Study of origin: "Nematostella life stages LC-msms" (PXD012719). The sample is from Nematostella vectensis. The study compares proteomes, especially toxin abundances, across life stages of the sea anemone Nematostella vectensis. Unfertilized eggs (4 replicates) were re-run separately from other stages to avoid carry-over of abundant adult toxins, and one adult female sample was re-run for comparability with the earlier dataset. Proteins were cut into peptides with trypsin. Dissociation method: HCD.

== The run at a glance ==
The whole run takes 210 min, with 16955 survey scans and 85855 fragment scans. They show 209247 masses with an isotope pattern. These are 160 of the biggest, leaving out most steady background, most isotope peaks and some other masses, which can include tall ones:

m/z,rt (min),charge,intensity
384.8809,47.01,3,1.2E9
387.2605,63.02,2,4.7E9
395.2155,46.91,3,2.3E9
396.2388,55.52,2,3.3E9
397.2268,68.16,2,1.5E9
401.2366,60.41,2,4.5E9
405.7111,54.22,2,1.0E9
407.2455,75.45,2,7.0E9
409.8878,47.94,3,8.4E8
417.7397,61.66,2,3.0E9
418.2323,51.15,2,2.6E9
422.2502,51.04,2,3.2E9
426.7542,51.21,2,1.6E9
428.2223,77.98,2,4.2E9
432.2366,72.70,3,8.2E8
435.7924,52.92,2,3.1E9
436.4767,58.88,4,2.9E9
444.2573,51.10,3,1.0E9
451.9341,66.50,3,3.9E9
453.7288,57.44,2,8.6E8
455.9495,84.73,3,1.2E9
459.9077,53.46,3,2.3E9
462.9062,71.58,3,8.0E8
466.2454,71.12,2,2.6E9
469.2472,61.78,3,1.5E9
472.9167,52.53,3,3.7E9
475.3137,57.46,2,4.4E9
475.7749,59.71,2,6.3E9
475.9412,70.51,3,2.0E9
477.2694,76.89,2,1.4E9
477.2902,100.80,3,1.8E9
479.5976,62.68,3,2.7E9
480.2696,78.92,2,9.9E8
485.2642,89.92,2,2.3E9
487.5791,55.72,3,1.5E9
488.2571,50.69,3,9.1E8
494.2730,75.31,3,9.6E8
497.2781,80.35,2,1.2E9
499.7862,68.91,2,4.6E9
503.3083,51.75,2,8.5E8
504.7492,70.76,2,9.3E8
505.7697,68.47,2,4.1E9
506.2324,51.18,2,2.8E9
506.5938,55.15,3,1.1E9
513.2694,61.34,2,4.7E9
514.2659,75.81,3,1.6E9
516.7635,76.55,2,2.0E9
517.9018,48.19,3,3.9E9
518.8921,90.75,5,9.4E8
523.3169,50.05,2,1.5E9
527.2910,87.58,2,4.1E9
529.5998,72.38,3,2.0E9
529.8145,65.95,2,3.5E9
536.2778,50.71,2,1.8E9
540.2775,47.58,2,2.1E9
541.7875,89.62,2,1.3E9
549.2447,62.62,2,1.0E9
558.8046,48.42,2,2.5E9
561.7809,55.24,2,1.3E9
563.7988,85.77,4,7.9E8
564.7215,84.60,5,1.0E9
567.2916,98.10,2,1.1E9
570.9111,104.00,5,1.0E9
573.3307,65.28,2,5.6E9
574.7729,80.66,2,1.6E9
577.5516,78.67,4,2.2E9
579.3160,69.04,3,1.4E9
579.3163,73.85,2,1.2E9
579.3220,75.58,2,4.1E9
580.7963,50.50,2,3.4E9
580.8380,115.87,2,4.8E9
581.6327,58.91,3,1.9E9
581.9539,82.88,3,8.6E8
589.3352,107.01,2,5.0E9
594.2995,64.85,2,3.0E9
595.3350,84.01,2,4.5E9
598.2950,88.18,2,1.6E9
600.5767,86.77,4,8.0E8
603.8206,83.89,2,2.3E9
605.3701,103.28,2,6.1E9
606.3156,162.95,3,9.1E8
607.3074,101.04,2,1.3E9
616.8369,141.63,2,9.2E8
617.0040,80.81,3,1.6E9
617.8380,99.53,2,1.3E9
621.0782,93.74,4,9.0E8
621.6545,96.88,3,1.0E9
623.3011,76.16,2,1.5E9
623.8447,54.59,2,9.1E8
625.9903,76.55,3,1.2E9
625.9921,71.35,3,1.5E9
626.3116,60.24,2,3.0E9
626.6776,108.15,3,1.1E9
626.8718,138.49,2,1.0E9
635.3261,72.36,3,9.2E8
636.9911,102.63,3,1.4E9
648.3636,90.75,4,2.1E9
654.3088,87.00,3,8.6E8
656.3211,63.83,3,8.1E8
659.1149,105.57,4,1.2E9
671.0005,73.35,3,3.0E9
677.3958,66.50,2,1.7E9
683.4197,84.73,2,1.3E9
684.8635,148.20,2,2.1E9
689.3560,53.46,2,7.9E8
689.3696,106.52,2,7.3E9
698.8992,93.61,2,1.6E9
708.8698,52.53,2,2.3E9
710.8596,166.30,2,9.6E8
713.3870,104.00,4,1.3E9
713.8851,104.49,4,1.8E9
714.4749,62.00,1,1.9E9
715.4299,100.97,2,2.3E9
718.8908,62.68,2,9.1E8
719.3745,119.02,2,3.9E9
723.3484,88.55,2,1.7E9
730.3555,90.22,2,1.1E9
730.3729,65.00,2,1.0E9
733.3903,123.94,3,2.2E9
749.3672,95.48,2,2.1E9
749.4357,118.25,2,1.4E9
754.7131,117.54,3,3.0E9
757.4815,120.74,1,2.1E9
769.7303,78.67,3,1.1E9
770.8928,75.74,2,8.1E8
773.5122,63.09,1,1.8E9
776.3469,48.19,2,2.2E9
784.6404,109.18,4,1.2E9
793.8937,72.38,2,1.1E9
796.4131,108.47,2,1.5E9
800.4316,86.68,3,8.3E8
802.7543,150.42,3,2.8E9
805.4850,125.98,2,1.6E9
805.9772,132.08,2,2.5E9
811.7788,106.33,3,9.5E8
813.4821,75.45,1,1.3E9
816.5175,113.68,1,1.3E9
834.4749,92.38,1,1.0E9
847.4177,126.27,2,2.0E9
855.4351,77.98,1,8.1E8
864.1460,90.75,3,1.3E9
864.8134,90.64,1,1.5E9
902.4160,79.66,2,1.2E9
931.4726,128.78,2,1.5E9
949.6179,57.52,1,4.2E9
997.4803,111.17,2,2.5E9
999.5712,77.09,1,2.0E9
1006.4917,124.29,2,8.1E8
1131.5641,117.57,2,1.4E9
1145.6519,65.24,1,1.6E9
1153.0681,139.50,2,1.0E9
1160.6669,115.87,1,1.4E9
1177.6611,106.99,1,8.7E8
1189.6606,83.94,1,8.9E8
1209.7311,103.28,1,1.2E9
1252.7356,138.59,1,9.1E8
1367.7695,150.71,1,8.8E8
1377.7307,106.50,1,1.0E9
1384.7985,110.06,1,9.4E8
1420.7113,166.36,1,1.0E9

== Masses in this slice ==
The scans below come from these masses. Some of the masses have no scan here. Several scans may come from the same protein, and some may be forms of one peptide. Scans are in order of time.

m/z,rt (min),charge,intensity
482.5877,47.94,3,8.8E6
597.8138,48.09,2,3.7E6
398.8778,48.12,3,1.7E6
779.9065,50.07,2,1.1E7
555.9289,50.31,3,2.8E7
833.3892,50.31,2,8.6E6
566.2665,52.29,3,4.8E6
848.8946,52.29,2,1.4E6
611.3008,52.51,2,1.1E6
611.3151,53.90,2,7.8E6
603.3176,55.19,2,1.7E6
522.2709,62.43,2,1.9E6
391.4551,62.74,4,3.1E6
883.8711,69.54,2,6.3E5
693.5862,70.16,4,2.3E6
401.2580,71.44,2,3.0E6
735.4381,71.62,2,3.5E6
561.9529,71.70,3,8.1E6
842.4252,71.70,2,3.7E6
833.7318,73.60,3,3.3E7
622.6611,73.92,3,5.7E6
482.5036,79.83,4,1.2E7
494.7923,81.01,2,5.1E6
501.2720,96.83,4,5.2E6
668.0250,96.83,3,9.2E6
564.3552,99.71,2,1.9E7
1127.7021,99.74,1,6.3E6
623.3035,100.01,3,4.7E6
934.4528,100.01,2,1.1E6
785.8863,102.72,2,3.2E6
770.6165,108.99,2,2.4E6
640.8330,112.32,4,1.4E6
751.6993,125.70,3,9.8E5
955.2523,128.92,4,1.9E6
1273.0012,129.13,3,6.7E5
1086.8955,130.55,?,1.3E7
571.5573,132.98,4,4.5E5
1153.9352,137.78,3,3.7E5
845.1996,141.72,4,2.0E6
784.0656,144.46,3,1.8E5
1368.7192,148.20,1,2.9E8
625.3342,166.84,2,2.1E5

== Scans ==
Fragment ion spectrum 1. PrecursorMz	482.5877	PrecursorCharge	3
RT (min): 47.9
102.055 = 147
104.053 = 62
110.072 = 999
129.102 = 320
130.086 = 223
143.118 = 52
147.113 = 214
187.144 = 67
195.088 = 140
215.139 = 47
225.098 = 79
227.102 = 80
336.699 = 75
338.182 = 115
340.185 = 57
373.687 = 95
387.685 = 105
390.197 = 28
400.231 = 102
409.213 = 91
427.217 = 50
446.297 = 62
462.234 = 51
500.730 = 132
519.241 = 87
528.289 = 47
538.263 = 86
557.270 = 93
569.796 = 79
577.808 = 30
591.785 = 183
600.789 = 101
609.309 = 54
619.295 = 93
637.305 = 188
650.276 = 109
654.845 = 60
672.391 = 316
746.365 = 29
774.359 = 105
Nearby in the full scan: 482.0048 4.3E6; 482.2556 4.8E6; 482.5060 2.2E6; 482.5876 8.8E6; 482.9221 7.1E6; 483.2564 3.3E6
Matches: {"HGINGSAHPELSVK": 0.99}
From: Programmed cell death protein 4 (NEMVEDRAFT_v1g233387, A7SMV1)
Marked peaks:
147.113: y1
446.297: y4
672.391: y6
336.699: y6^2
569.796: y11^2
654.845: y13^2
195.088: b2
637.305: b7
774.359: b8
387.685: b8^2
500.730: b10^2
557.270: b11^2
600.789: b12^2
129.102: y1-18
130.086: y1-17
215.139: y4-17^2
619.295: b7-18
591.785: b12-18^2
609.309: a7
746.365: a8
227.102: int(PE)
340.185: int(PEL)
427.217: int(PELS)
102.055: Imm-E
110.072: Imm-H

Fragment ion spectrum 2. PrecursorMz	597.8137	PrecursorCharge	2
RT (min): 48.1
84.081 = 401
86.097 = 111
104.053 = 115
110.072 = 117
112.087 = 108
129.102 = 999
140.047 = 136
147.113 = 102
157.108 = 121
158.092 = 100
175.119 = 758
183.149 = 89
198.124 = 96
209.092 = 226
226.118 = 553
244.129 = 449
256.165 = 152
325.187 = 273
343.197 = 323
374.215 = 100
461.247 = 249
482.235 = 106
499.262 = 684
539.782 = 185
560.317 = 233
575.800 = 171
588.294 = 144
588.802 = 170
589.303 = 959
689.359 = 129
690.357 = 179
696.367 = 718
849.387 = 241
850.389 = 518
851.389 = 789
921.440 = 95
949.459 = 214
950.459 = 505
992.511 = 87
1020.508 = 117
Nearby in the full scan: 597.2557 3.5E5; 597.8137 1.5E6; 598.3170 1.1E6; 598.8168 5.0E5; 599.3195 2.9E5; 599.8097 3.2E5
Matches: {"RLNDYGTTVR": 0.90}
From: Cytochrome c oxidase subunit 5A, mitochondrial (NEMVEDRAFT_v1g175253, A7SX99)
Marked peaks:
175.119: y1
696.367: y6
499.262: b4
921.440: b8
1020.508: b9
157.108: y1-18
158.092: y1-17
482.235: b4-17
992.511: a9
589.303: precursor-17^2
86.097: Imm-L/I
112.087: Imm-R-17

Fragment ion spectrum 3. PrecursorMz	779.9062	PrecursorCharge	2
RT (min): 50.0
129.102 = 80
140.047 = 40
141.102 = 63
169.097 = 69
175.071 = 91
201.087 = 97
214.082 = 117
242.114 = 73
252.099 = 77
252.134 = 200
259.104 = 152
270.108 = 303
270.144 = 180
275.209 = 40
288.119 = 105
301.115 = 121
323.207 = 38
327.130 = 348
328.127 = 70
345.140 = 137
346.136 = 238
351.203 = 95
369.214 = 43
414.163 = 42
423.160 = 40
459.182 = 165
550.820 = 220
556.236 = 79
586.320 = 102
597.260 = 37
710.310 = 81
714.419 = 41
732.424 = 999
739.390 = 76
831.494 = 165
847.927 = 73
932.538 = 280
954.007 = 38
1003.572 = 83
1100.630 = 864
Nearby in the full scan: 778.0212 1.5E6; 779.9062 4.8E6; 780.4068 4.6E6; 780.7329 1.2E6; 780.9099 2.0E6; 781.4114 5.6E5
Matches: {"(ac)-ASSGNPATVPTASTKK": 0.99}
From: Programmed cell death protein 4 (NEMVEDRAFT_v1g233387, A7SMV1)
Marked peaks:
275.209: y2
732.424: y7
831.494: y8
932.538: y9
1003.572: y10
1100.630: y11
550.820: y11^2
201.087: b2
288.119: b3
345.140: b4
459.182: b5
556.236: b6
129.102: y1-18
714.419: y7-18
270.108: b3-18
327.130: b4-18
710.310: b8-18
141.102: int(PA-28)
169.097: int(PA)
175.071: int(SS)
252.134: int(PAT-18)
259.104: int(SGN)
270.144: int(PAT)
346.136: int(SSGN)
369.214: int(PATV)
586.320: int(PTASTK)

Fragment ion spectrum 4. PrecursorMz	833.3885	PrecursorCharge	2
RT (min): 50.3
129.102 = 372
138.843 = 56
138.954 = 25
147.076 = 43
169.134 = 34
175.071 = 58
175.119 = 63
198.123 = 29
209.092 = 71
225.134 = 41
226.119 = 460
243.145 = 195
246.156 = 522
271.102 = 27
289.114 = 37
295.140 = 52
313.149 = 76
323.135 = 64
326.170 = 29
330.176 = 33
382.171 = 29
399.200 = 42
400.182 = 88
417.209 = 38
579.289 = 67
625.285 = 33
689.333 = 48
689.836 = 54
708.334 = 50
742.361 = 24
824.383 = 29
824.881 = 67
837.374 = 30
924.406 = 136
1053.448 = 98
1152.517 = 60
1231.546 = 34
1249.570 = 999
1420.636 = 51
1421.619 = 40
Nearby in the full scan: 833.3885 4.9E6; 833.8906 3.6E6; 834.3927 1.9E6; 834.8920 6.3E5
Matches: {"SSNKPVESEEAFDAR": 0.99}
From: Cytochrome c oxidase subunit 5A, mitochondrial (NEMVEDRAFT_v1g175253, A7SX99)
Marked peaks:
175.119: y1
246.156: y2
579.289: y5
708.334: y6
837.374: y7
924.406: y8
1053.448: y9
1152.517: y10
1249.570: y11
625.285: y11^2
689.333: y12^2
175.071: b2
289.114: b3
417.209: b4
1420.636: b13
271.102: b3-18
399.200: b4-18
400.182: b4-17
147.076: a2
824.383: precursor-18^2
824.881: precursor-17^2
243.145: int(NK)
326.170: int(PVE)
330.176: int(SNK)
689.836: y12^2 isotope

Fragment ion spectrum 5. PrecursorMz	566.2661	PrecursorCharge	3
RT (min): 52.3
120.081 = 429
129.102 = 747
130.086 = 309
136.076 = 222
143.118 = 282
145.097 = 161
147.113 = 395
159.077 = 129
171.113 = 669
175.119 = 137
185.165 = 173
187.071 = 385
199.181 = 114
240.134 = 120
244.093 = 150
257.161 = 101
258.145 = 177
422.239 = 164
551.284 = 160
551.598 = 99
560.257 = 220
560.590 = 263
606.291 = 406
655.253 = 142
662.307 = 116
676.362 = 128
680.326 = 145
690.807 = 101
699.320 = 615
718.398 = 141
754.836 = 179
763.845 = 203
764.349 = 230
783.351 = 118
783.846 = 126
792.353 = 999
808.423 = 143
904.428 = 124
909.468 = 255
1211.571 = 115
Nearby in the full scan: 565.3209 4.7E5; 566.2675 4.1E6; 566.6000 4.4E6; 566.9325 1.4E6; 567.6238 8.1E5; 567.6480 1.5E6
Matches: {"LGEGEGNMTKEEFQK": 0.99}
From: Sorting nexin (NEMVEDRAFT_v1g161158, A7RP73)
Marked peaks:
147.113: y1
422.239: y3
551.284: y4
680.326: y5
808.423: y6
909.468: y7
1211.571: y10
606.291: y10^2
699.320: y12^2
763.845: y13^2
792.353: y14^2
171.113: b2
129.102: y1-18
130.086: y1-17
257.161: y2-18
258.145: y2-17
662.307: y5-18
690.807: y12-17^2
754.836: y13-18^2
783.351: y14-18^2
783.846: y14-17^2
143.118: a2
560.257: precursor-18^3
560.590: precursor-17^3
159.077: int(GE-28)
187.071: int(GE)
244.093: int(GEG)
120.081: Imm-F
764.349: y13^2 isotope

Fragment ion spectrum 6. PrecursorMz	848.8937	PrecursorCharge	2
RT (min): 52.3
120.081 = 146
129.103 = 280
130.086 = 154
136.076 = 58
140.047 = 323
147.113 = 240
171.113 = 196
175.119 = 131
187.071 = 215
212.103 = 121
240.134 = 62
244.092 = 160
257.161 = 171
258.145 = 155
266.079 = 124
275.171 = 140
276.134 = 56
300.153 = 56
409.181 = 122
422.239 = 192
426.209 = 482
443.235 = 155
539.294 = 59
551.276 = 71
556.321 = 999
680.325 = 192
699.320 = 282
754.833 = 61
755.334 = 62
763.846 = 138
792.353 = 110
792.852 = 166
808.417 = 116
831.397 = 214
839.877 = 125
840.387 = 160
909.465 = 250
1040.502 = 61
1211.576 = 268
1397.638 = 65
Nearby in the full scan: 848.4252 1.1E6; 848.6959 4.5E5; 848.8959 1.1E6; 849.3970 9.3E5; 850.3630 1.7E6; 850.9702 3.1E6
The same neutral mass as scan 5, at another charge and at about the same time. Recurring here: that scan's y4, y5, y6, y7, y10, y12^2, y13^2 and y14^2.
Matches: {"LGEGEGNMTKEEFQK": 0.99}
From: Sorting nexin (NEMVEDRAFT_v1g161158, A7RP73)
Marked peaks:
147.113: y1
275.171: y2
422.239: y3
551.276: y4
680.325: y5
808.417: y6
909.465: y7
1040.502: y8
1211.576: y10
1397.638: y12
699.320: y12^2
763.846: y13^2
792.353: y14^2
171.113: b2
300.153: b3
129.103: y1-18
130.086: y1-17
257.161: y2-18
258.145: y2-17
754.833: y13-18^2
755.334: y13-17^2
840.387: precursor-17^2
187.071: int(GE)
244.092: int(GEG)
276.134: int(FQ)
120.081: Imm-F
792.852: y14^2 isotope

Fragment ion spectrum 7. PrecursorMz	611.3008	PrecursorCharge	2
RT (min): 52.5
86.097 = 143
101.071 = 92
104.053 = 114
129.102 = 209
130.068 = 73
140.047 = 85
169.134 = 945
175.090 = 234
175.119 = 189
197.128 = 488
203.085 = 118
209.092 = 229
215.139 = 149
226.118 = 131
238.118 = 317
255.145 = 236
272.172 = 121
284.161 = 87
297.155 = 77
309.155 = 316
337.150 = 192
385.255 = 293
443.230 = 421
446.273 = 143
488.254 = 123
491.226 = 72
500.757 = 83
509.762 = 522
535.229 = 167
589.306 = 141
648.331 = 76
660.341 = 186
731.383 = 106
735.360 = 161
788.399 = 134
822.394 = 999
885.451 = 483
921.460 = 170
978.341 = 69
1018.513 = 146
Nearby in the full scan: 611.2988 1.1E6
Matches: {"(pyro)-QPGAPGAATGGAGAR": 0.99}
From: 40S ribosomal protein S26 (NEMVEDRAFT_v1g177484, A7RG86)
Marked peaks:
175.119: y1
488.254: y6
589.306: y7
660.341: y8
731.383: y9
788.399: y10
885.451: y11
443.230: y11^2
209.092: b2
337.150: b4
491.226: b6
238.118: a3
309.155: a4
226.118: int(PGA)
297.155: int(APGA)
101.071: Imm-Q
Probably co-isolated: MAPVSSSDSALR/2 at m/z 610.80, with b2 203.085, y4 446.273, y6 648.331, y7 735.360, y8 822.394, y9 921.460, y10 1018.513

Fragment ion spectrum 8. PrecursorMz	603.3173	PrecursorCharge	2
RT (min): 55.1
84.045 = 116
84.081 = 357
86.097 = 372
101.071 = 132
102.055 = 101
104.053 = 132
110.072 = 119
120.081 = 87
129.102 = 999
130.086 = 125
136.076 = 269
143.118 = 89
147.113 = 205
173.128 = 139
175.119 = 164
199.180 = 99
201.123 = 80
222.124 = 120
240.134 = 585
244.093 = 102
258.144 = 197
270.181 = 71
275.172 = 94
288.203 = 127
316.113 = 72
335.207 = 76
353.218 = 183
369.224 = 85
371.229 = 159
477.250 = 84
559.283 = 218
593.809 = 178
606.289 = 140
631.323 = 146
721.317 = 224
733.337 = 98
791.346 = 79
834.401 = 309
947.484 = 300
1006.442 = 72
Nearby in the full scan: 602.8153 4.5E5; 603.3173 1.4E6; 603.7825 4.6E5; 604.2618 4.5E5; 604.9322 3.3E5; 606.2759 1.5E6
Matches: {"EKLLDEAMQK via the M+1 peak": 0.99}
From: UspA domain-containing protein (NEMVEDRAFT_v1g237410, A7SPH1)
Marked peaks:
147.113: y1
275.172: y2
477.250: y4
606.289: y5
721.317: y6
834.401: y7
947.484: y8
258.144: b2
371.229: b3
129.102: y1-18
130.086: y1-17
240.134: b2-18
353.218: b3-18
102.055: a1
593.809: precursor-18^2
316.113: int(DEA)
84.045: Imm-E-18
84.081: Imm-K-17
86.097: Imm-L/I
101.071: Imm-Q
104.053: Imm-M

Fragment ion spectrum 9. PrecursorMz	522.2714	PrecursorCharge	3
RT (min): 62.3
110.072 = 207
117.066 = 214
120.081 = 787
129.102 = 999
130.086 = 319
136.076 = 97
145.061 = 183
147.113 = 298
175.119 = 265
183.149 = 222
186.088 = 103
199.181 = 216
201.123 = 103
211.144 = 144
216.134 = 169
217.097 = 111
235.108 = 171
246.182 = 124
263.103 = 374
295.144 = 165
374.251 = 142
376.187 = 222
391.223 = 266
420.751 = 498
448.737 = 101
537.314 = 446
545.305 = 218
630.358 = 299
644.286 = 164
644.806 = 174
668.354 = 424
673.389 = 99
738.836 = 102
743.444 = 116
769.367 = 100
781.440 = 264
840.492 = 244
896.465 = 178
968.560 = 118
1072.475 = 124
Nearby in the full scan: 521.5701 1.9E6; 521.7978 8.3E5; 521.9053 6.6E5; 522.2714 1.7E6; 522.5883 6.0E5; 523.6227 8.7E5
Matches: {"LDDDHVILC(cam)HVVK via the M+2 peak": 0.50}
From: UspA domain-containing protein (NEMVEDRAFT_v1g237410, A7SPH1), if the peptide is right
Marked peaks:
147.113: y1
246.182: y2
129.102: y1-18
130.086: y1-17
201.123: a2
110.072: Imm-H

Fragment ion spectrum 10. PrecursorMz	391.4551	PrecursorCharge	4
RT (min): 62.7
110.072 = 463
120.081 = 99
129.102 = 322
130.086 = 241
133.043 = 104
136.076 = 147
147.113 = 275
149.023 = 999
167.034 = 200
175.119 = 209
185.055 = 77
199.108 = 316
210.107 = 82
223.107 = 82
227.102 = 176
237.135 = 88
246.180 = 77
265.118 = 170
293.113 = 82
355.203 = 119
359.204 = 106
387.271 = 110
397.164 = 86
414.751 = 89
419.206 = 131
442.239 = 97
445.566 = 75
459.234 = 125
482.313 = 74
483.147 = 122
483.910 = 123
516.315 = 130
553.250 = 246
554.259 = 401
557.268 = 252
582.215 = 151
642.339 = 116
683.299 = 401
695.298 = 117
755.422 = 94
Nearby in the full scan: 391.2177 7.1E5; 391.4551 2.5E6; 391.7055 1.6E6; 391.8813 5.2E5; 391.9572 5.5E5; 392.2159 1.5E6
Matches: {"LDDDHVILC(cam)HVVK": 0.99}
From: UspA domain-containing protein (NEMVEDRAFT_v1g237410, A7SPH1)
Marked peaks:
147.113: y1
246.180: y2
482.313: y4
642.339: y5
755.422: y6
445.566: y11^3
483.910: y12^3
695.298: b6
129.102: y1-18
130.086: y1-17
397.164: int(C(cam)HV)
483.147: int(DDDH)
110.072: Imm-H
133.043: Imm-C(cam)

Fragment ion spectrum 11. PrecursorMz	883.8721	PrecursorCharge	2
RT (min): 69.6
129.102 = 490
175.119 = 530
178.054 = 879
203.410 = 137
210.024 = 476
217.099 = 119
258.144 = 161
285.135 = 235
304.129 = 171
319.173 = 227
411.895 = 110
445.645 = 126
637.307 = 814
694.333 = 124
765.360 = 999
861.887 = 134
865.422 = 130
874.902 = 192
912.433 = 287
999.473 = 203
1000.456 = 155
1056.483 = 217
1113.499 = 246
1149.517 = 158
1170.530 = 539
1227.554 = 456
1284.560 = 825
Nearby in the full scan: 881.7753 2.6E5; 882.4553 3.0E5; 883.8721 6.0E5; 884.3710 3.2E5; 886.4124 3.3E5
Matches: no peptide assigned

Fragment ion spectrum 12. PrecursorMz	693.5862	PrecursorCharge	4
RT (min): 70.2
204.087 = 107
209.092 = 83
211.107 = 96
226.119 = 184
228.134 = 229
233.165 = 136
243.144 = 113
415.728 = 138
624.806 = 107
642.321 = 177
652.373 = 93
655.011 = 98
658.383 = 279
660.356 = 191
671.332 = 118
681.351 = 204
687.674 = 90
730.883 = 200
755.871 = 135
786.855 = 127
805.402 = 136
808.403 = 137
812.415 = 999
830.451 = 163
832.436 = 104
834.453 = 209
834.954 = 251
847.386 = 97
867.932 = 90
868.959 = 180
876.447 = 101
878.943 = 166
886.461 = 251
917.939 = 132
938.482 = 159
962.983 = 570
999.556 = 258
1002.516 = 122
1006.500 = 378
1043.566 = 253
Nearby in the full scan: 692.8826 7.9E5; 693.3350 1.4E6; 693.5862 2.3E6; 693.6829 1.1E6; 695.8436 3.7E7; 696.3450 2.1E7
Matches: {"AIADDC(cam)LSPAFVANHADTAPNSTQRK via the M+1 peak": 0.90}
From: Programmed cell death protein 4 (NEMVEDRAFT_v1g233387, A7SMV1)
Marked peaks:
830.451: y7
415.728: y7^2
1002.516: y9
755.871: y14^2
805.402: y15^2
878.943: y16^2
962.983: y18^2
642.321: y18^3
1006.500: y19^2
671.332: y19^3

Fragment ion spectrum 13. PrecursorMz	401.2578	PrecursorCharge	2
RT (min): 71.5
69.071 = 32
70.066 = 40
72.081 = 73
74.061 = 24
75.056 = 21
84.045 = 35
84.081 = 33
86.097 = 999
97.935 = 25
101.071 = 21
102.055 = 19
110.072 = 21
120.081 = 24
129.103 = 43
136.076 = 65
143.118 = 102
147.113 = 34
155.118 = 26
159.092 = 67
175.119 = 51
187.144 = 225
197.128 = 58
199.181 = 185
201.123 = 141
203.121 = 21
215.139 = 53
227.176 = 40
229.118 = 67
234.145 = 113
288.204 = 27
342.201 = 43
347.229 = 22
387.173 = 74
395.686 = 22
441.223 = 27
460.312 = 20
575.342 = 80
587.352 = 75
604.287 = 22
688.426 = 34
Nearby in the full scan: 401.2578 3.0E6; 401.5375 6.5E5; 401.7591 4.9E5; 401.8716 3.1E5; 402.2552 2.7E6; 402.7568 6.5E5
Matches: {"IIDLISK": 0.95}
From: Farnesyl pyrophosphate synthase (NEMVEDRAFT_v1g185913, A7S5I7)
Marked peaks:
147.113: y1
234.145: y2
347.229: y3
460.312: y4
575.342: y5
688.426: y6
227.176: b2
342.201: b3
129.103: y1-18
199.181: a2
201.123: int(IS)
229.118: int(ID)
84.081: Imm-K-17
86.097: Imm-L/I

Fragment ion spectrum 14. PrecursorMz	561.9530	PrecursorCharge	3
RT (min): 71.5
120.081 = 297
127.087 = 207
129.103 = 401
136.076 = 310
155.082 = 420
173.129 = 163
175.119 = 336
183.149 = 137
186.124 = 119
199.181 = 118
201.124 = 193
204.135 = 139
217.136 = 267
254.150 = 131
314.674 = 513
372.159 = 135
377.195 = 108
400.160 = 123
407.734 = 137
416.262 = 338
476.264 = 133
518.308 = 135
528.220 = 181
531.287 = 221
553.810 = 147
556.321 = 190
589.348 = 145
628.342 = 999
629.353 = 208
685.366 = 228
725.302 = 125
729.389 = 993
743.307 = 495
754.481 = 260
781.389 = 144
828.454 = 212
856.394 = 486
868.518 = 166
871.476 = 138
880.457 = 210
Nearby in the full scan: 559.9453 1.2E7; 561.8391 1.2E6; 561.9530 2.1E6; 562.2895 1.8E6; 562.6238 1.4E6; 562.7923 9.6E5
Matches: {"DFHQTNIVTPDQIR": 0.99}
From: Programmed cell death protein 4 (NEMVEDRAFT_v1g233387, A7SMV1)
Marked peaks:
175.119: y1
416.262: y3
531.287: y4
628.342: y5
314.674: y5^2
729.389: y6
828.454: y7
400.160: b3
528.220: b4
743.307: b6
372.159: b6^2
856.394: b7
725.302: b6-18
173.129: int(VT-28)
201.124: int(VT)
120.081: Imm-F

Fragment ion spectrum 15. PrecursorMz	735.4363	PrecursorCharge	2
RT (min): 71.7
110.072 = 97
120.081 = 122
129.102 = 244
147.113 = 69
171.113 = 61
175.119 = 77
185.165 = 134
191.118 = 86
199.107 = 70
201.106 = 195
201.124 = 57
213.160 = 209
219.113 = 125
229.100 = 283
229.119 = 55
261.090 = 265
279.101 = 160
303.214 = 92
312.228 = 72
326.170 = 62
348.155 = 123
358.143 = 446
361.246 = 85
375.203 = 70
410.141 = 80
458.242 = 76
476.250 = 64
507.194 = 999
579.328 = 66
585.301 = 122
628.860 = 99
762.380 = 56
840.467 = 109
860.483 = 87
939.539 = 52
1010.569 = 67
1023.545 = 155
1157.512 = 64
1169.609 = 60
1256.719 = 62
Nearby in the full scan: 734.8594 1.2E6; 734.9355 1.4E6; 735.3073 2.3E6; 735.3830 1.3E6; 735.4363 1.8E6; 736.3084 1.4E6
Matches: {"IVVFAVTHALDRK via the M+1 peak": 0.99}
From: Programmed cell death protein 4 (NEMVEDRAFT_v1g233387, A7SMV1)
Marked peaks:
147.113: y1
303.214: y2
840.467: y7
939.539: y8
1010.569: y9
579.328: y10^2
1256.719: y11
628.860: y11^2
213.160: b2
312.228: b3
129.102: y1-18
185.165: a2
110.072: Imm-H
120.081: Imm-F

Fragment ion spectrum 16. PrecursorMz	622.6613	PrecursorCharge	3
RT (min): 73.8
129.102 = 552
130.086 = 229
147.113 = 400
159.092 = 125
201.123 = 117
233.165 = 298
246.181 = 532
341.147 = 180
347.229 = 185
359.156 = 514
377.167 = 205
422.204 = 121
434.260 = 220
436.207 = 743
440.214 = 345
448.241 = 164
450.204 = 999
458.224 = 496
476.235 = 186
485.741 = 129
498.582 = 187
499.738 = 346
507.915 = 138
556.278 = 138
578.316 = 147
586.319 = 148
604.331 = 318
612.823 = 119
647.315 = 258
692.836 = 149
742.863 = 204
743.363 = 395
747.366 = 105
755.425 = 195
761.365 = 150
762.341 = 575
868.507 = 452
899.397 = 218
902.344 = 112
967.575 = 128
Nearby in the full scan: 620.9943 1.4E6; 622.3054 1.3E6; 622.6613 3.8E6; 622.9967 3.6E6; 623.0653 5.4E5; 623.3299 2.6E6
Relative to scan 10, the neutral mass is about 303.17 Da heavier. The peaks in common include that scan's y1, y2 and y6.
Matches: {"FRLDDDHVILC(cam)HVVK": 0.99}
From: UspA domain-containing protein (NEMVEDRAFT_v1g237410, A7SPH1)
Marked peaks:
147.113: y1
246.181: y2
755.425: y6
868.507: y7
967.575: y8
647.315: b5
762.341: b6
899.397: b7
450.204: b7^2
499.738: b8^2
556.278: b9^2
612.823: b10^2
692.836: b11^2
761.365: b12^2
129.102: y1-18
130.086: y1-17

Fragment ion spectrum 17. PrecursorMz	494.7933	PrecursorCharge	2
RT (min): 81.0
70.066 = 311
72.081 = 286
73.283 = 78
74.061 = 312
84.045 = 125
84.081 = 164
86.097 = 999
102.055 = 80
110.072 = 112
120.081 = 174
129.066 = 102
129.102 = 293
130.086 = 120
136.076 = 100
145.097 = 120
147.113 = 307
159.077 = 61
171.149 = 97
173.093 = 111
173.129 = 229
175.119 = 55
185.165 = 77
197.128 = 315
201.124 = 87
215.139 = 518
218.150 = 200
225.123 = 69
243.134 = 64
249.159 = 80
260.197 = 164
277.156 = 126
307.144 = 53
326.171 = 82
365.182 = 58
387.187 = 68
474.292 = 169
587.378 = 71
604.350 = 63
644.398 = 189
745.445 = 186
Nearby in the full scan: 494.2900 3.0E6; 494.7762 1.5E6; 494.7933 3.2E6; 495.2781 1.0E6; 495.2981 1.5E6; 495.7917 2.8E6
Matches: {"EITGIDVLK via the M+1 peak": 0.90, "TALVLALC(cam)K": 0.05}
From: AB hydrolase-1 domain-containing protein (NEMVEDRAFT_v1g237970, A7RFZ6)
Marked peaks, taking the likeliest candidate:
147.113: y1
260.197: y2
474.292: y4
587.378: y5
644.398: y6
745.445: y7
243.134: b2
129.102: y1-18
130.086: y1-17
225.123: b2-18
326.171: b3-18
102.055: a1
215.139: a2
159.077: int(TG)
387.187: int(TGID)
72.081: Imm-V
74.061: Imm-T
84.045: Imm-E-18
84.081: Imm-K-17
86.097: Imm-L/I

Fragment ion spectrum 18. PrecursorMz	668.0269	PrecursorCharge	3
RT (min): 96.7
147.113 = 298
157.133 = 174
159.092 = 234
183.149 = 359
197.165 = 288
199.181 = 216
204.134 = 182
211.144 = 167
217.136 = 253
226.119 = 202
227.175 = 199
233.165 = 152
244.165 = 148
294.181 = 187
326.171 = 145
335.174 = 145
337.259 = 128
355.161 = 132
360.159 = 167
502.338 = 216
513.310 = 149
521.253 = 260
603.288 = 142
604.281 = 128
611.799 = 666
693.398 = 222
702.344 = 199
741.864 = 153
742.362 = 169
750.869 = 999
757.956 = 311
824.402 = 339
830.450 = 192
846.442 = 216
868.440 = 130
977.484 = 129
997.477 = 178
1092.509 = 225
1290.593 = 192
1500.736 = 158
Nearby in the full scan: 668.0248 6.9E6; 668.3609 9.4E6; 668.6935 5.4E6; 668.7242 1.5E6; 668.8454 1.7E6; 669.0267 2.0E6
Matches: {"KLLFPIDDTEHTLNAFK": 0.99}
From: UspA domain-containing protein (NEMVEDRAFT_v1g237410, A7SPH1)
Marked peaks:
147.113: y1
294.181: y2
693.398: y6
830.450: y7
1290.593: y11
702.344: y12^2
1500.736: y13
750.869: y13^2
824.402: y14^2
502.338: b4
741.864: y13-18^2
742.362: y13-17^2
337.259: b3-18
846.442: b15-17^2
183.149: int(PI-28)
199.181: int(LL-28)
211.144: int(PI)
227.175: int(LL)
326.171: int(PID)

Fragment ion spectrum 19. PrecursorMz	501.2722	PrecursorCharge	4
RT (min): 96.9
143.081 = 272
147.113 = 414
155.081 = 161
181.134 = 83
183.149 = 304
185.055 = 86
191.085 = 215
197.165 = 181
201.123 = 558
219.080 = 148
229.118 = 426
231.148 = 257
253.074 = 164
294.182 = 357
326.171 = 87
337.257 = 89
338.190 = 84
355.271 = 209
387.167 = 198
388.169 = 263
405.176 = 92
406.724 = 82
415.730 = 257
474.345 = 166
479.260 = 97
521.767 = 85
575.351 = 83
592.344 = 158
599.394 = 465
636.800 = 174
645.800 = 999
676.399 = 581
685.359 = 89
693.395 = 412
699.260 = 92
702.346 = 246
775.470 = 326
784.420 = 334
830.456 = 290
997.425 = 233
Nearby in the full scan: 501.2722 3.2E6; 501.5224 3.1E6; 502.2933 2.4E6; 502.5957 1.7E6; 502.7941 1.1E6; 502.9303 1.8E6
The same neutral mass as scan 18, at another charge and at about the same time. Recurring here: that scan's y1, y2, y6, y7 and y12^2.
Matches: {"KLLFPIDDTEHTLNAFK": 0.99}
From: UspA domain-containing protein (NEMVEDRAFT_v1g237410, A7SPH1)
Marked peaks:
147.113: y1
294.182: y2
479.260: y4
592.344: y5
693.395: y6
830.456: y7
415.730: y7^2
645.800: y11^2
702.346: y12^2
355.271: b3
599.394: b5
338.190: y6-18^2
406.724: y7-18^2
521.767: y9-18^2
636.800: y11-18^2
337.257: b3-18
201.123: int(ID-28)
229.118: int(ID)
326.171: int(PID)

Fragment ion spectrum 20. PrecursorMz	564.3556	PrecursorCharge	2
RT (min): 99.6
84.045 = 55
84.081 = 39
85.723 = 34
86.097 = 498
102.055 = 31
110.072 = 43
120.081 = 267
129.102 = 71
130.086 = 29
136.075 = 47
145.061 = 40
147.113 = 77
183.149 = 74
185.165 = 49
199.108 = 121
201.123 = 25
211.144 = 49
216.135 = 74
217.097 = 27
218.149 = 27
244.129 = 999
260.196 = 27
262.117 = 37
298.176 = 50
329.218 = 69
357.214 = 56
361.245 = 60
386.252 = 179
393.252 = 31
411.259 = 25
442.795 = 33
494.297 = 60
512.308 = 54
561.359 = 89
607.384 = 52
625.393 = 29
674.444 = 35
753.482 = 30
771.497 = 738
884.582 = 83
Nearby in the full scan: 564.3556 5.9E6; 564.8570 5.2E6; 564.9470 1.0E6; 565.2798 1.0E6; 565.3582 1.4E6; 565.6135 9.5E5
Matches: {"SGVIPISLTLK": 0.99}
From: Programmed cell death protein 4 (NEMVEDRAFT_v1g233387, A7SMV1)
Marked peaks:
147.113: y1
260.196: y2
361.245: y3
561.359: y5
674.444: y6
771.497: y7
386.252: y7^2
884.582: y8
442.795: y8^2
145.061: b2
244.129: b3
357.214: b4
129.102: y1-18
130.086: y1-17
753.482: y7-18
216.135: a3
329.218: a4
183.149: int(IP-28)
201.123: int(IS)
211.144: int(IP)
298.176: int(PIS)
411.259: int(IPIS)
512.308: int(PISLT)
625.393: int(PISLTL)
84.081: Imm-K-17
86.097: Imm-L/I

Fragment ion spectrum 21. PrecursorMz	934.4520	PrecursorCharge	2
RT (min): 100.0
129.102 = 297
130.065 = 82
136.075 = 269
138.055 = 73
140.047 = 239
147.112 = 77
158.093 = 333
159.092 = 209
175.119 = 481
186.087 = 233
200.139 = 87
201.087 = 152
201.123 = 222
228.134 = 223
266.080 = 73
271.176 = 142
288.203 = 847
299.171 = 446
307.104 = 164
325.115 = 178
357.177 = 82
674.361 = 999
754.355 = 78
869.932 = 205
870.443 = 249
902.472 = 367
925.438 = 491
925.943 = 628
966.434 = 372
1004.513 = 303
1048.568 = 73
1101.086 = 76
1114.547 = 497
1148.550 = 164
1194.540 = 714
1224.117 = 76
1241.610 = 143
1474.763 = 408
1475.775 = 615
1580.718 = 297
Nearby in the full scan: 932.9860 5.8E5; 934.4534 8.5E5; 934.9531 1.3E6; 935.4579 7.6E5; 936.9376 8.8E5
Matches: {"EAYFSRPDIDAWELR": 0.99}
From: Cytochrome c oxidase subunit 5A, mitochondrial (NEMVEDRAFT_v1g175253, A7SX99)
Marked peaks:
175.119: y1
288.203: y2
674.361: y5
902.472: y7
1114.547: y9
869.932: y14^2
201.087: b2
754.355: b6
966.434: b8
1194.540: b10
1580.718: b13
158.093: y1-17
271.176: y2-17
925.438: precursor-18^2
925.943: precursor-17^2
136.075: Imm-Y
159.092: Imm-W

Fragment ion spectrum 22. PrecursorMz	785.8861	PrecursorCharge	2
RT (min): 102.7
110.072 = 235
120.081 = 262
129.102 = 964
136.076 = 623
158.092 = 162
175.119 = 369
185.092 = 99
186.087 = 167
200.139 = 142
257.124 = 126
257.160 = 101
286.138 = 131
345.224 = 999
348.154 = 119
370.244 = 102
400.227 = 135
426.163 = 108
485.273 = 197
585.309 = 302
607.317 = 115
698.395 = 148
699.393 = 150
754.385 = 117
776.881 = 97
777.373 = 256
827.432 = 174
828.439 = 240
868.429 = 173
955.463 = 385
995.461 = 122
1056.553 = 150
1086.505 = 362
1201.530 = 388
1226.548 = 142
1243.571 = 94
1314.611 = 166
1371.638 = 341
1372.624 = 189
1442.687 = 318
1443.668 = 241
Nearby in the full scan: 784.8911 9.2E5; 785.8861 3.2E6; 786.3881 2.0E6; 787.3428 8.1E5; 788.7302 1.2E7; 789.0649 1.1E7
Matches: {"KAGLDMSNFFDGIR": 0.99}
From: 3-hydroxyisobutyrate dehydrogenase (NEMVEDRAFT_v1g238019, A7RG59)
Marked peaks:
175.119: y1
345.224: y3
607.317: y5
754.385: y6
868.429: y7
955.463: y8
1086.505: y9
1201.530: y10
1314.611: y11
1371.638: y12
1442.687: y13
200.139: b2
257.160: b3
370.244: b4
485.273: b5
1226.548: b11
158.092: y1-17
776.881: precursor-18^2
777.373: precursor-17^2
286.138: int(GLD)
120.081: Imm-F

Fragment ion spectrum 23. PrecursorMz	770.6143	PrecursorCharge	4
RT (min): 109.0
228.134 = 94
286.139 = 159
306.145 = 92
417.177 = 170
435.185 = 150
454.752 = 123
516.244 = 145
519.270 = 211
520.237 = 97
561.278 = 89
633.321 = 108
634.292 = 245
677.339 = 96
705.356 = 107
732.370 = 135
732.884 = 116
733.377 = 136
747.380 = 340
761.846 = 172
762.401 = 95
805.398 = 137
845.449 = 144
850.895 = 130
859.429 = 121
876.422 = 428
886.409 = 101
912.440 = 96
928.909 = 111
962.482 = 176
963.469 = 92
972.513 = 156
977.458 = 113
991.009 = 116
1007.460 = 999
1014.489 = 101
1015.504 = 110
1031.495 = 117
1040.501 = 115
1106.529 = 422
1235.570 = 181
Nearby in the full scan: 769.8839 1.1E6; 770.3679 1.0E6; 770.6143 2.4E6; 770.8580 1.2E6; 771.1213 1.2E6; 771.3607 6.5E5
Matches: {"SGTVPHVLC(cam)VGLGAAC(cam)EVAQQEMEYDKK via the M+3 peak": 0.30}
From: cysteine desulfurase (NEMVEDRAFT_v1g174585, A7SUT0), if the peptide is right
Marked peaks:
928.909: y16^2
977.458: b27^3
561.278: b6-18

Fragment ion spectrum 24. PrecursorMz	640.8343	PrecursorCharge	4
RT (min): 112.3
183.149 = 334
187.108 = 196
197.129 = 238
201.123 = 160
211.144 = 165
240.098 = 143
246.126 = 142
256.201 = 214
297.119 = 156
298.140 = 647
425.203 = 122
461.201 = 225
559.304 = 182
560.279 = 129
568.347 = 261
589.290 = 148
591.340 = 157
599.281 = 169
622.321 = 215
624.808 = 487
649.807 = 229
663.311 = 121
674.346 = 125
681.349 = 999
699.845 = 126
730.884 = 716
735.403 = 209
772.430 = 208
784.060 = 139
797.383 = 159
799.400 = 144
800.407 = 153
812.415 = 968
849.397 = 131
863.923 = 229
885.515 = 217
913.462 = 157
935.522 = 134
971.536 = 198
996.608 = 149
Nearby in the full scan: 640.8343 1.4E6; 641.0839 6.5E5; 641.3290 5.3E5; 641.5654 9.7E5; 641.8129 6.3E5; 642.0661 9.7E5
Matches: {"LPPVEQAVESLVTHGVNHEVYDK": 0.90}
From: hydroxyacid-oxoacid transhydrogenase (NEMVEDRAFT_v1g234082, A7RJF8)
Marked peaks:
425.203: y3
599.281: y10^2
649.807: y11^2
799.400: y14^2
863.923: y15^2
913.462: y16^2
784.060: y21^3
211.144: b2
735.403: b7
183.149: a2

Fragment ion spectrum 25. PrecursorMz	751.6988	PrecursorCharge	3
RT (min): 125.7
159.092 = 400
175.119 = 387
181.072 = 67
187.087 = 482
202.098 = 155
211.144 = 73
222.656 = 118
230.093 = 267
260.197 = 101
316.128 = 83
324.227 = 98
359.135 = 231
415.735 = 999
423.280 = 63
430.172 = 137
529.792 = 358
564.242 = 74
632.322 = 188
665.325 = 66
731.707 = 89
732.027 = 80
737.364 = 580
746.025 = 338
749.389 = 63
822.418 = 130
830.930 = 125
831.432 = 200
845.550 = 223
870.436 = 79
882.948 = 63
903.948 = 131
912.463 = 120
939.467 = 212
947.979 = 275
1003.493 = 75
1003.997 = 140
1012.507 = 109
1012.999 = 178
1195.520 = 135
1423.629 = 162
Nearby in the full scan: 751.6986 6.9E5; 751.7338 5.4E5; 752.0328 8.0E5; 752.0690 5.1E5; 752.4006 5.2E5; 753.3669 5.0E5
Matches: {"(carb)-WEAYFSRPDIDAWELRR": 0.90}
From: Cytochrome c oxidase subunit 5A, mitochondrial (NEMVEDRAFT_v1g175253, A7SX99)
Marked peaks:
175.119: y1
222.656: y3^2
415.735: y6^2
529.792: y8^2
830.930: y13^2
912.463: y14^2
947.979: y15^2
632.322: y15^3
1012.507: y16^2
230.093: b1
359.135: b2
430.172: b3
1195.520: b9
1423.629: b11
822.418: y13-17^2
903.948: y14-17^2
939.467: y15-17^2
1003.493: y16-18^2
1003.997: y16-17^2
202.098: a1
746.025: precursor-17^3
316.128: int(WE)
159.092: Imm-W
831.432: y13^2 isotope

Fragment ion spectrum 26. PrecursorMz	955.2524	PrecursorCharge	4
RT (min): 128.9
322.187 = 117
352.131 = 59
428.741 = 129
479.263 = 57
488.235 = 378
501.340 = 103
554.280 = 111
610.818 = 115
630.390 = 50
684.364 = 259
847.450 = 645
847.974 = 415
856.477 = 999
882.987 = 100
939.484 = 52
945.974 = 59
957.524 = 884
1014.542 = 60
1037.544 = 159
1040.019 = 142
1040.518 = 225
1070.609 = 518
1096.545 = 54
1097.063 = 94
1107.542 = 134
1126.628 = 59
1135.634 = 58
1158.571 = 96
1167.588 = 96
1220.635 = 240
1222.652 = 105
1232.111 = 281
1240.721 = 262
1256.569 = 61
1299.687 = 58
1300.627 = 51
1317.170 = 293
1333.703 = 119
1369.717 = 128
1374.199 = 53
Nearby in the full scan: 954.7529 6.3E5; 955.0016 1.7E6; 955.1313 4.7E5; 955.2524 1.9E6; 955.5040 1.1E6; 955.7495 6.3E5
Matches: {"AAGNKEIYPYILQQC(cam)KPVMEELGILTPEELGLAK via the M+2 peak": 0.90}
From: Cytochrome c oxidase subunit 5A, mitochondrial (NEMVEDRAFT_v1g175253, A7SX99)
Marked peaks:
501.340: y5
630.390: y6
856.477: y8
428.741: y8^2
957.524: y9
479.263: y9^2
1070.609: y10
1240.721: y12
684.364: b7
1107.542: b10
554.280: b10^2
1220.635: b11
610.818: b11^2
1333.703: b12
939.484: b16^2
1037.544: b18^2
1167.588: b20^2
1232.111: b21^2
1317.170: b23^2
1158.571: b20-18^2

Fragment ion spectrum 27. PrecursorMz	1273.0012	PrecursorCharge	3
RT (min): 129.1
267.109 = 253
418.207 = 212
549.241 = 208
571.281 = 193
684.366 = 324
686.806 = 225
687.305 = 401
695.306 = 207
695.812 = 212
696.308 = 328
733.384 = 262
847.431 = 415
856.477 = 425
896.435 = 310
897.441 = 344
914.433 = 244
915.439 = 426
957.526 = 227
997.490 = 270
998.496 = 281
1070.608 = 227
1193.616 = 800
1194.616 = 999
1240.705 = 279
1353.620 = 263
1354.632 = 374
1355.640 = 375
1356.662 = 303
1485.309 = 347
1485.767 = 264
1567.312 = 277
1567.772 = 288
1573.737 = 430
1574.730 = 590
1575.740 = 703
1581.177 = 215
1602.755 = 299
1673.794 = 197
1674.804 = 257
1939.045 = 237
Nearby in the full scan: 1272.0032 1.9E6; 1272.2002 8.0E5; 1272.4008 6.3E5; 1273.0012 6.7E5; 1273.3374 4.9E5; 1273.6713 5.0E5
Matches: {"AAGNKEIYPYILQ(deam)QC(cam)KPVMEELGILTPEELGLAK": 0.25, "AAGNKEIYPYILQQ(deam)C(cam)KPVMEELGILTPEELGLAK": 0.20, "AAGNKEIYPYILQQC(cam)KPVMEELGILTPEELGLAK via the M+1 peak": 0.10}
From: Cytochrome c oxidase subunit 5A, mitochondrial (NEMVEDRAFT_v1g175253, A7SX99), if the peptide is right
Marked peaks, taking the likeliest candidate:
856.477: y8
957.526: y9
1070.608: y10
1240.705: y12
1939.045: y18
1485.767: y26^2
1567.312: y27^2
571.281: b6
684.366: b7
847.431: b8

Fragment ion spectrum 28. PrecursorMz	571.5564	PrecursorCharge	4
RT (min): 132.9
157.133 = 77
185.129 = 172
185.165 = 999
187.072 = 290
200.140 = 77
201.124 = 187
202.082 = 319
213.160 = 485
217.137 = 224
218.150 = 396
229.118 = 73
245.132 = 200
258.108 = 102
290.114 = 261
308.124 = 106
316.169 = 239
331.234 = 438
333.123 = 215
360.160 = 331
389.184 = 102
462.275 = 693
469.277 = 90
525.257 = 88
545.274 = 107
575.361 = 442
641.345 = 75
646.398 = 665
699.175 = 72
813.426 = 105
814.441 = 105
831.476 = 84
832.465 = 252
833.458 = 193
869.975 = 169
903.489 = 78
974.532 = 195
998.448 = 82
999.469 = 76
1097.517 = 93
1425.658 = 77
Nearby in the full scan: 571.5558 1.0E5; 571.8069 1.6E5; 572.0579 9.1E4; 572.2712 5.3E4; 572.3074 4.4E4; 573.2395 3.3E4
Matches: {"VISNMLC(cam)AAHLVAAGEALMLAK": 0.99}
From: 3-hydroxyisobutyrate dehydrogenase (NEMVEDRAFT_v1g238019, A7RG59)
Marked peaks:
218.150: y2
331.234: y3
462.275: y4
575.361: y5
646.398: y6
832.465: y8
903.489: y9
974.532: y10
813.426: y16^2
869.975: y17^2
213.160: b2
545.274: b5
1097.517: b10
200.140: y2-18
201.124: y2-17
814.441: y8-18
641.345: b6-17
185.165: a2
157.133: int(AL-28)
185.129: int(AL)
187.072: int(GE)
202.082: int(SN)
217.137: int(ML-28)
245.132: int(ML)
258.108: int(AGE)
316.169: int(ALM)
333.123: int(SNM)

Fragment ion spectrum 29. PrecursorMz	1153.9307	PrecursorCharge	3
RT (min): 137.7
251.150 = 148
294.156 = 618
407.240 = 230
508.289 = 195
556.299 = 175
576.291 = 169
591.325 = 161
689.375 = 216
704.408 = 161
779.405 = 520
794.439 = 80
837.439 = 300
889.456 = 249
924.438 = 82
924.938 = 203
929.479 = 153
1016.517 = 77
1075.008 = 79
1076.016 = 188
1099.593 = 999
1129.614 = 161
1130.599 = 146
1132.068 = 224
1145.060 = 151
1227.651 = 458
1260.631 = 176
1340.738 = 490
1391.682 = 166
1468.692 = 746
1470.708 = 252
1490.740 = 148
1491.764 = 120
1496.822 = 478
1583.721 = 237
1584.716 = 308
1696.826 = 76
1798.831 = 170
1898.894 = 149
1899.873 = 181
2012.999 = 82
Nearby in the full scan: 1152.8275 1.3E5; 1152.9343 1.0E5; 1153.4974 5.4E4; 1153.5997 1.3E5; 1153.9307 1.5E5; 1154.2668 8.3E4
Matches: {"ALRPTTSMASIMMVNN(deam)EIGVIQPIAELGALC(cam)R via the M+2 peak": 0.35, "ALRPTTSMASIMMVN(deam)NEIGVIQPIAELGALC(cam)R via the M+2 peak": 0.30, "ALRPTTSMASIMMVNNEIGVIQPIAELGALC(cam)R via the M+3 peak": 0.25}
From: cysteine desulfurase (NEMVEDRAFT_v1g174585, A7SUT0)
Marked peaks, taking the likeliest candidate:
576.291: y5
689.375: y6
889.456: y8
1099.593: y10
1227.651: y11
1340.738: y12
1496.822: y14
929.479: b9
1016.517: b10
1129.614: b11
1260.631: b12
1391.682: b13
1490.740: b14
924.938: b17^2
556.299: b11-18^2

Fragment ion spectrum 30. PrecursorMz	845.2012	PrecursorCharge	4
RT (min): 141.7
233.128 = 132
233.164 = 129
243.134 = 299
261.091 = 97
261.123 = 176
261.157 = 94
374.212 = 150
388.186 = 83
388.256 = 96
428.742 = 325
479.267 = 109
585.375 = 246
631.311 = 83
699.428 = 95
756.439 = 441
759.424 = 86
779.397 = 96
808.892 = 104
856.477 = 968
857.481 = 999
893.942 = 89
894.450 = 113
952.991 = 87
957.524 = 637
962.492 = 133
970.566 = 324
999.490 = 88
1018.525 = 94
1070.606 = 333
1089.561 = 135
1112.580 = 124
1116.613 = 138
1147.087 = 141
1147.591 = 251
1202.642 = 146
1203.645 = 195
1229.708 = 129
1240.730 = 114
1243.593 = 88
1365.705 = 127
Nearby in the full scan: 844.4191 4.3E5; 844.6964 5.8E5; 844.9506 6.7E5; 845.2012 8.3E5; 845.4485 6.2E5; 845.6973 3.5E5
Matches: {"EIYPYILQQC(cam)KPVMEELGILTPEELGLAK via the M+3 peak": 0.90}
From: Cytochrome c oxidase subunit 5A, mitochondrial (NEMVEDRAFT_v1g175253, A7SX99)
Marked peaks:
388.256: y4
759.424: y7
856.477: y8
428.742: y8^2
957.524: y9
479.267: y9^2
1070.606: y10
243.134: b2
779.397: b6
388.186: b3-18
857.481: y8 isotope

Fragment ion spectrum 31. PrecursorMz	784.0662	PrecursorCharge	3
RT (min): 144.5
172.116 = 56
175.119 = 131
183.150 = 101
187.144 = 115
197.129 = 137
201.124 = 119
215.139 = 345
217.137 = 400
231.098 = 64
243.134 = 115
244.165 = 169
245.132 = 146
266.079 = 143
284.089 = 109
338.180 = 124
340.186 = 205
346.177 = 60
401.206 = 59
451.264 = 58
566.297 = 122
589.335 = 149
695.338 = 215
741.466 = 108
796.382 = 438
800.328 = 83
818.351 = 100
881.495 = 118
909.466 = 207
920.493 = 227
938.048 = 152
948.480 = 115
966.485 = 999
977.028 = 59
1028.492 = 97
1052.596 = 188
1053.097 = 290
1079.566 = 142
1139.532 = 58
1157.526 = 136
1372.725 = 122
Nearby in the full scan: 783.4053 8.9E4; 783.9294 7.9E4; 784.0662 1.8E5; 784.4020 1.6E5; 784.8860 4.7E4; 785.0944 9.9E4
Matches: {"EIATSNDSPLELLGLTEDIYR via the M+1 peak": 0.99}
From: 3-hydroxyisobutyrate dehydrogenase (NEMVEDRAFT_v1g238019, A7RG59)
Marked peaks:
175.119: y1
338.180: y2
451.264: y3
566.297: y4
695.338: y5
796.382: y6
909.466: y7
966.485: y8
1079.566: y9
243.134: b2
818.351: b8
1028.492: b10
1157.526: b11
948.480: y8-18
800.328: b8-18
1139.532: b11-18
215.139: a2
231.098: int(TE)
340.186: int(PLE)
401.206: int(GLTE)

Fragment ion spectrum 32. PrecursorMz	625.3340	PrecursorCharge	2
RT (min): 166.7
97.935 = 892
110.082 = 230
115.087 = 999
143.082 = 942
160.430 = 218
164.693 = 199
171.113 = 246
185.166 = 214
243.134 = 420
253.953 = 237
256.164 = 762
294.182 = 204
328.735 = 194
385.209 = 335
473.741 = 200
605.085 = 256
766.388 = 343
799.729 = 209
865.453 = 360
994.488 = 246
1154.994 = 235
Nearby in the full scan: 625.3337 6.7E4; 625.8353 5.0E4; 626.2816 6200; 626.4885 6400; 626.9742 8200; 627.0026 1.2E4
Matches: {"(carb)-VIEVMNNLFK": 0.85}
From: Programmed cell death protein 4 (NEMVEDRAFT_v1g233387, A7SMV1)
Marked peaks:
294.182: y2
766.388: y6
865.453: y7
994.488: y8
143.082: b1
256.164: b2
385.209: b3
115.087: a1
243.134: int(IE)

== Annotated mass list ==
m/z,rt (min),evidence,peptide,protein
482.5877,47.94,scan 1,HGINGSAHPELSVK,Programmed cell death protein 4 (A7SMV1)
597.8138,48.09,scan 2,RLNDYGTTVR,"Cytochrome c oxidase subunit 5A, mitochondrial (A7SX99)"
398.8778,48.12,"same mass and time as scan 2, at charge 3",RLNDYGTTVR,"Cytochrome c oxidase subunit 5A, mitochondrial (A7SX99)"
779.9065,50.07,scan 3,(ac)-ASSGNPATVPTASTKK,Programmed cell death protein 4 (A7SMV1)
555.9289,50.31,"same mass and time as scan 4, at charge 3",SSNKPVESEEAFDAR,"Cytochrome c oxidase subunit 5A, mitochondrial (A7SX99)"
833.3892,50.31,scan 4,SSNKPVESEEAFDAR,"Cytochrome c oxidase subunit 5A, mitochondrial (A7SX99)"
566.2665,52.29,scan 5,LGEGEGNMTKEEFQK,Sorting nexin (A7RP73)
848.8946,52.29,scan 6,LGEGEGNMTKEEFQK,Sorting nexin (A7RP73)
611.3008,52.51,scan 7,(pyro)-QPGAPGAATGGAGAR,40S ribosomal protein S26 (A7RG86)
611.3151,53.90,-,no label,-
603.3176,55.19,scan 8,EKLLDEAMQK via the M+1 peak,UspA domain-containing protein (A7SPH1)
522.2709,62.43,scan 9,LDDDHVILC(cam)HVVK via the M+2 peak (only a guess),"UspA domain-containing protein (A7SPH1), if the peptide is right"
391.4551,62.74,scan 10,LDDDHVILC(cam)HVVK,UspA domain-containing protein (A7SPH1)
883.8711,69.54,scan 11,no label,-
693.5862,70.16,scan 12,AIADDC(cam)LSPAFVANHADTAPNSTQRK via the M+1 peak,Programmed cell death protein 4 (A7SMV1)
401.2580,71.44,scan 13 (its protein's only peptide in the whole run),IIDLISK,Farnesyl pyrophosphate synthase (A7S5I7) (rests on one peptide)
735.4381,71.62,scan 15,IVVFAVTHALDRK via the M+1 peak,Programmed cell death protein 4 (A7SMV1)
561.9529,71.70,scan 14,DFHQTNIVTPDQIR,Programmed cell death protein 4 (A7SMV1)
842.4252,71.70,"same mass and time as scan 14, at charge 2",DFHQTNIVTPDQIR,Programmed cell death protein 4 (A7SMV1)
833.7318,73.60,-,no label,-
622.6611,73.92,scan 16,FRLDDDHVILC(cam)HVVK,UspA domain-containing protein (A7SPH1)
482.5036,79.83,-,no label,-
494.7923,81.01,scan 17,EITGIDVLK via the M+1 peak,AB hydrolase-1 domain-containing protein (A7RFZ6)
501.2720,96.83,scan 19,KLLFPIDDTEHTLNAFK,UspA domain-containing protein (A7SPH1)
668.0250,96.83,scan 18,KLLFPIDDTEHTLNAFK,UspA domain-containing protein (A7SPH1)
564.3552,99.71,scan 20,SGVIPISLTLK,Programmed cell death protein 4 (A7SMV1)
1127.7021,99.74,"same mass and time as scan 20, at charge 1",SGVIPISLTLK,Programmed cell death protein 4 (A7SMV1)
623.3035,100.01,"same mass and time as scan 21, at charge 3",EAYFSRPDIDAWELR,"Cytochrome c oxidase subunit 5A, mitochondrial (A7SX99)"
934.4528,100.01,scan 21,EAYFSRPDIDAWELR,"Cytochrome c oxidase subunit 5A, mitochondrial (A7SX99)"
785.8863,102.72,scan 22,KAGLDMSNFFDGIR,3-hydroxyisobutyrate dehydrogenase (A7RG59)
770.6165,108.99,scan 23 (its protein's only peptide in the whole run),SGTVPHVLC(cam)VGLGAAC(cam)EVAQQEMEYDKK via the M+3 peak (only a guess),"cysteine desulfurase (A7SUT0), if the peptide is right (rests on one peptide)"
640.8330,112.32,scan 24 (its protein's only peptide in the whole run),LPPVEQAVESLVTHGVNHEVYDK,hydroxyacid-oxoacid transhydrogenase (A7RJF8) (rests on one peptide)
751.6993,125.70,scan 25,(carb)-WEAYFSRPDIDAWELRR,"Cytochrome c oxidase subunit 5A, mitochondrial (A7SX99)"
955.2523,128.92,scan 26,AAGNKEIYPYILQQC(cam)KPVMEELGILTPEELGLAK via the M+2 peak,"Cytochrome c oxidase subunit 5A, mitochondrial (A7SX99)"
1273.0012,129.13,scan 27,AAGNKEIYPYILQ(deam)QC(cam)KPVMEELGILTPEELGLAK (only a guess),"Cytochrome c oxidase subunit 5A, mitochondrial (A7SX99), if the peptide is right"
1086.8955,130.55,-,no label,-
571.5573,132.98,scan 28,VISNMLC(cam)AAHLVAAGEALMLAK,3-hydroxyisobutyrate dehydrogenase (A7RG59)
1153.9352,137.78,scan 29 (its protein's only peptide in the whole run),ALRPTTSMASIMMVNN(deam)EIGVIQPIAELGALC(cam)R via the M+2 peak (uncertain),cysteine desulfurase (A7SUT0) (rests on one peptide)
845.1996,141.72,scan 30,EIYPYILQQC(cam)KPVMEELGILTPEELGLAK via the M+3 peak,"Cytochrome c oxidase subunit 5A, mitochondrial (A7SX99)"
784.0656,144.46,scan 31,EIATSNDSPLELLGLTEDIYR via the M+1 peak,3-hydroxyisobutyrate dehydrogenase (A7RG59)
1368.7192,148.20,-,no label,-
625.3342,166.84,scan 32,(carb)-VIEVMNNLFK,Programmed cell death protein 4 (A7SMV1)

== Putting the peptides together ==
- Scans 1, 3, 12, 14, 15, 20 and 32: 7 peptides of Programmed cell death protein 4 (NEMVEDRAFT_v1g233387, A7SMV1). These scans cover residues 2-17, 52-65, 177-189, 245-270, 356-379 and 413-423 of its 443 residues.
- Scans 2, 4, 21, 25, 26 and 30: 6 peptides of Cytochrome c oxidase subunit 5A, mitochondrial (NEMVEDRAFT_v1g175253, A7SX99). These scans cover residues 2-33, 59-68 and 77-110 of its 110 residues. Scan 27 may belong here too.
- Scans 8, 10, 16, 18 and 19: 4 peptides of UspA domain-containing protein (NEMVEDRAFT_v1g237410, A7SPH1). These scans cover residues 6-22, 28-42 and 53-62 of its 155 residues. Scan 9 may belong here too.
- Scans 22, 28 and 31: 3 peptides of 3-hydroxyisobutyrate dehydrogenase (NEMVEDRAFT_v1g238019, A7RG59). These scans cover residues 191-226 and 265-285 of its 341 residues.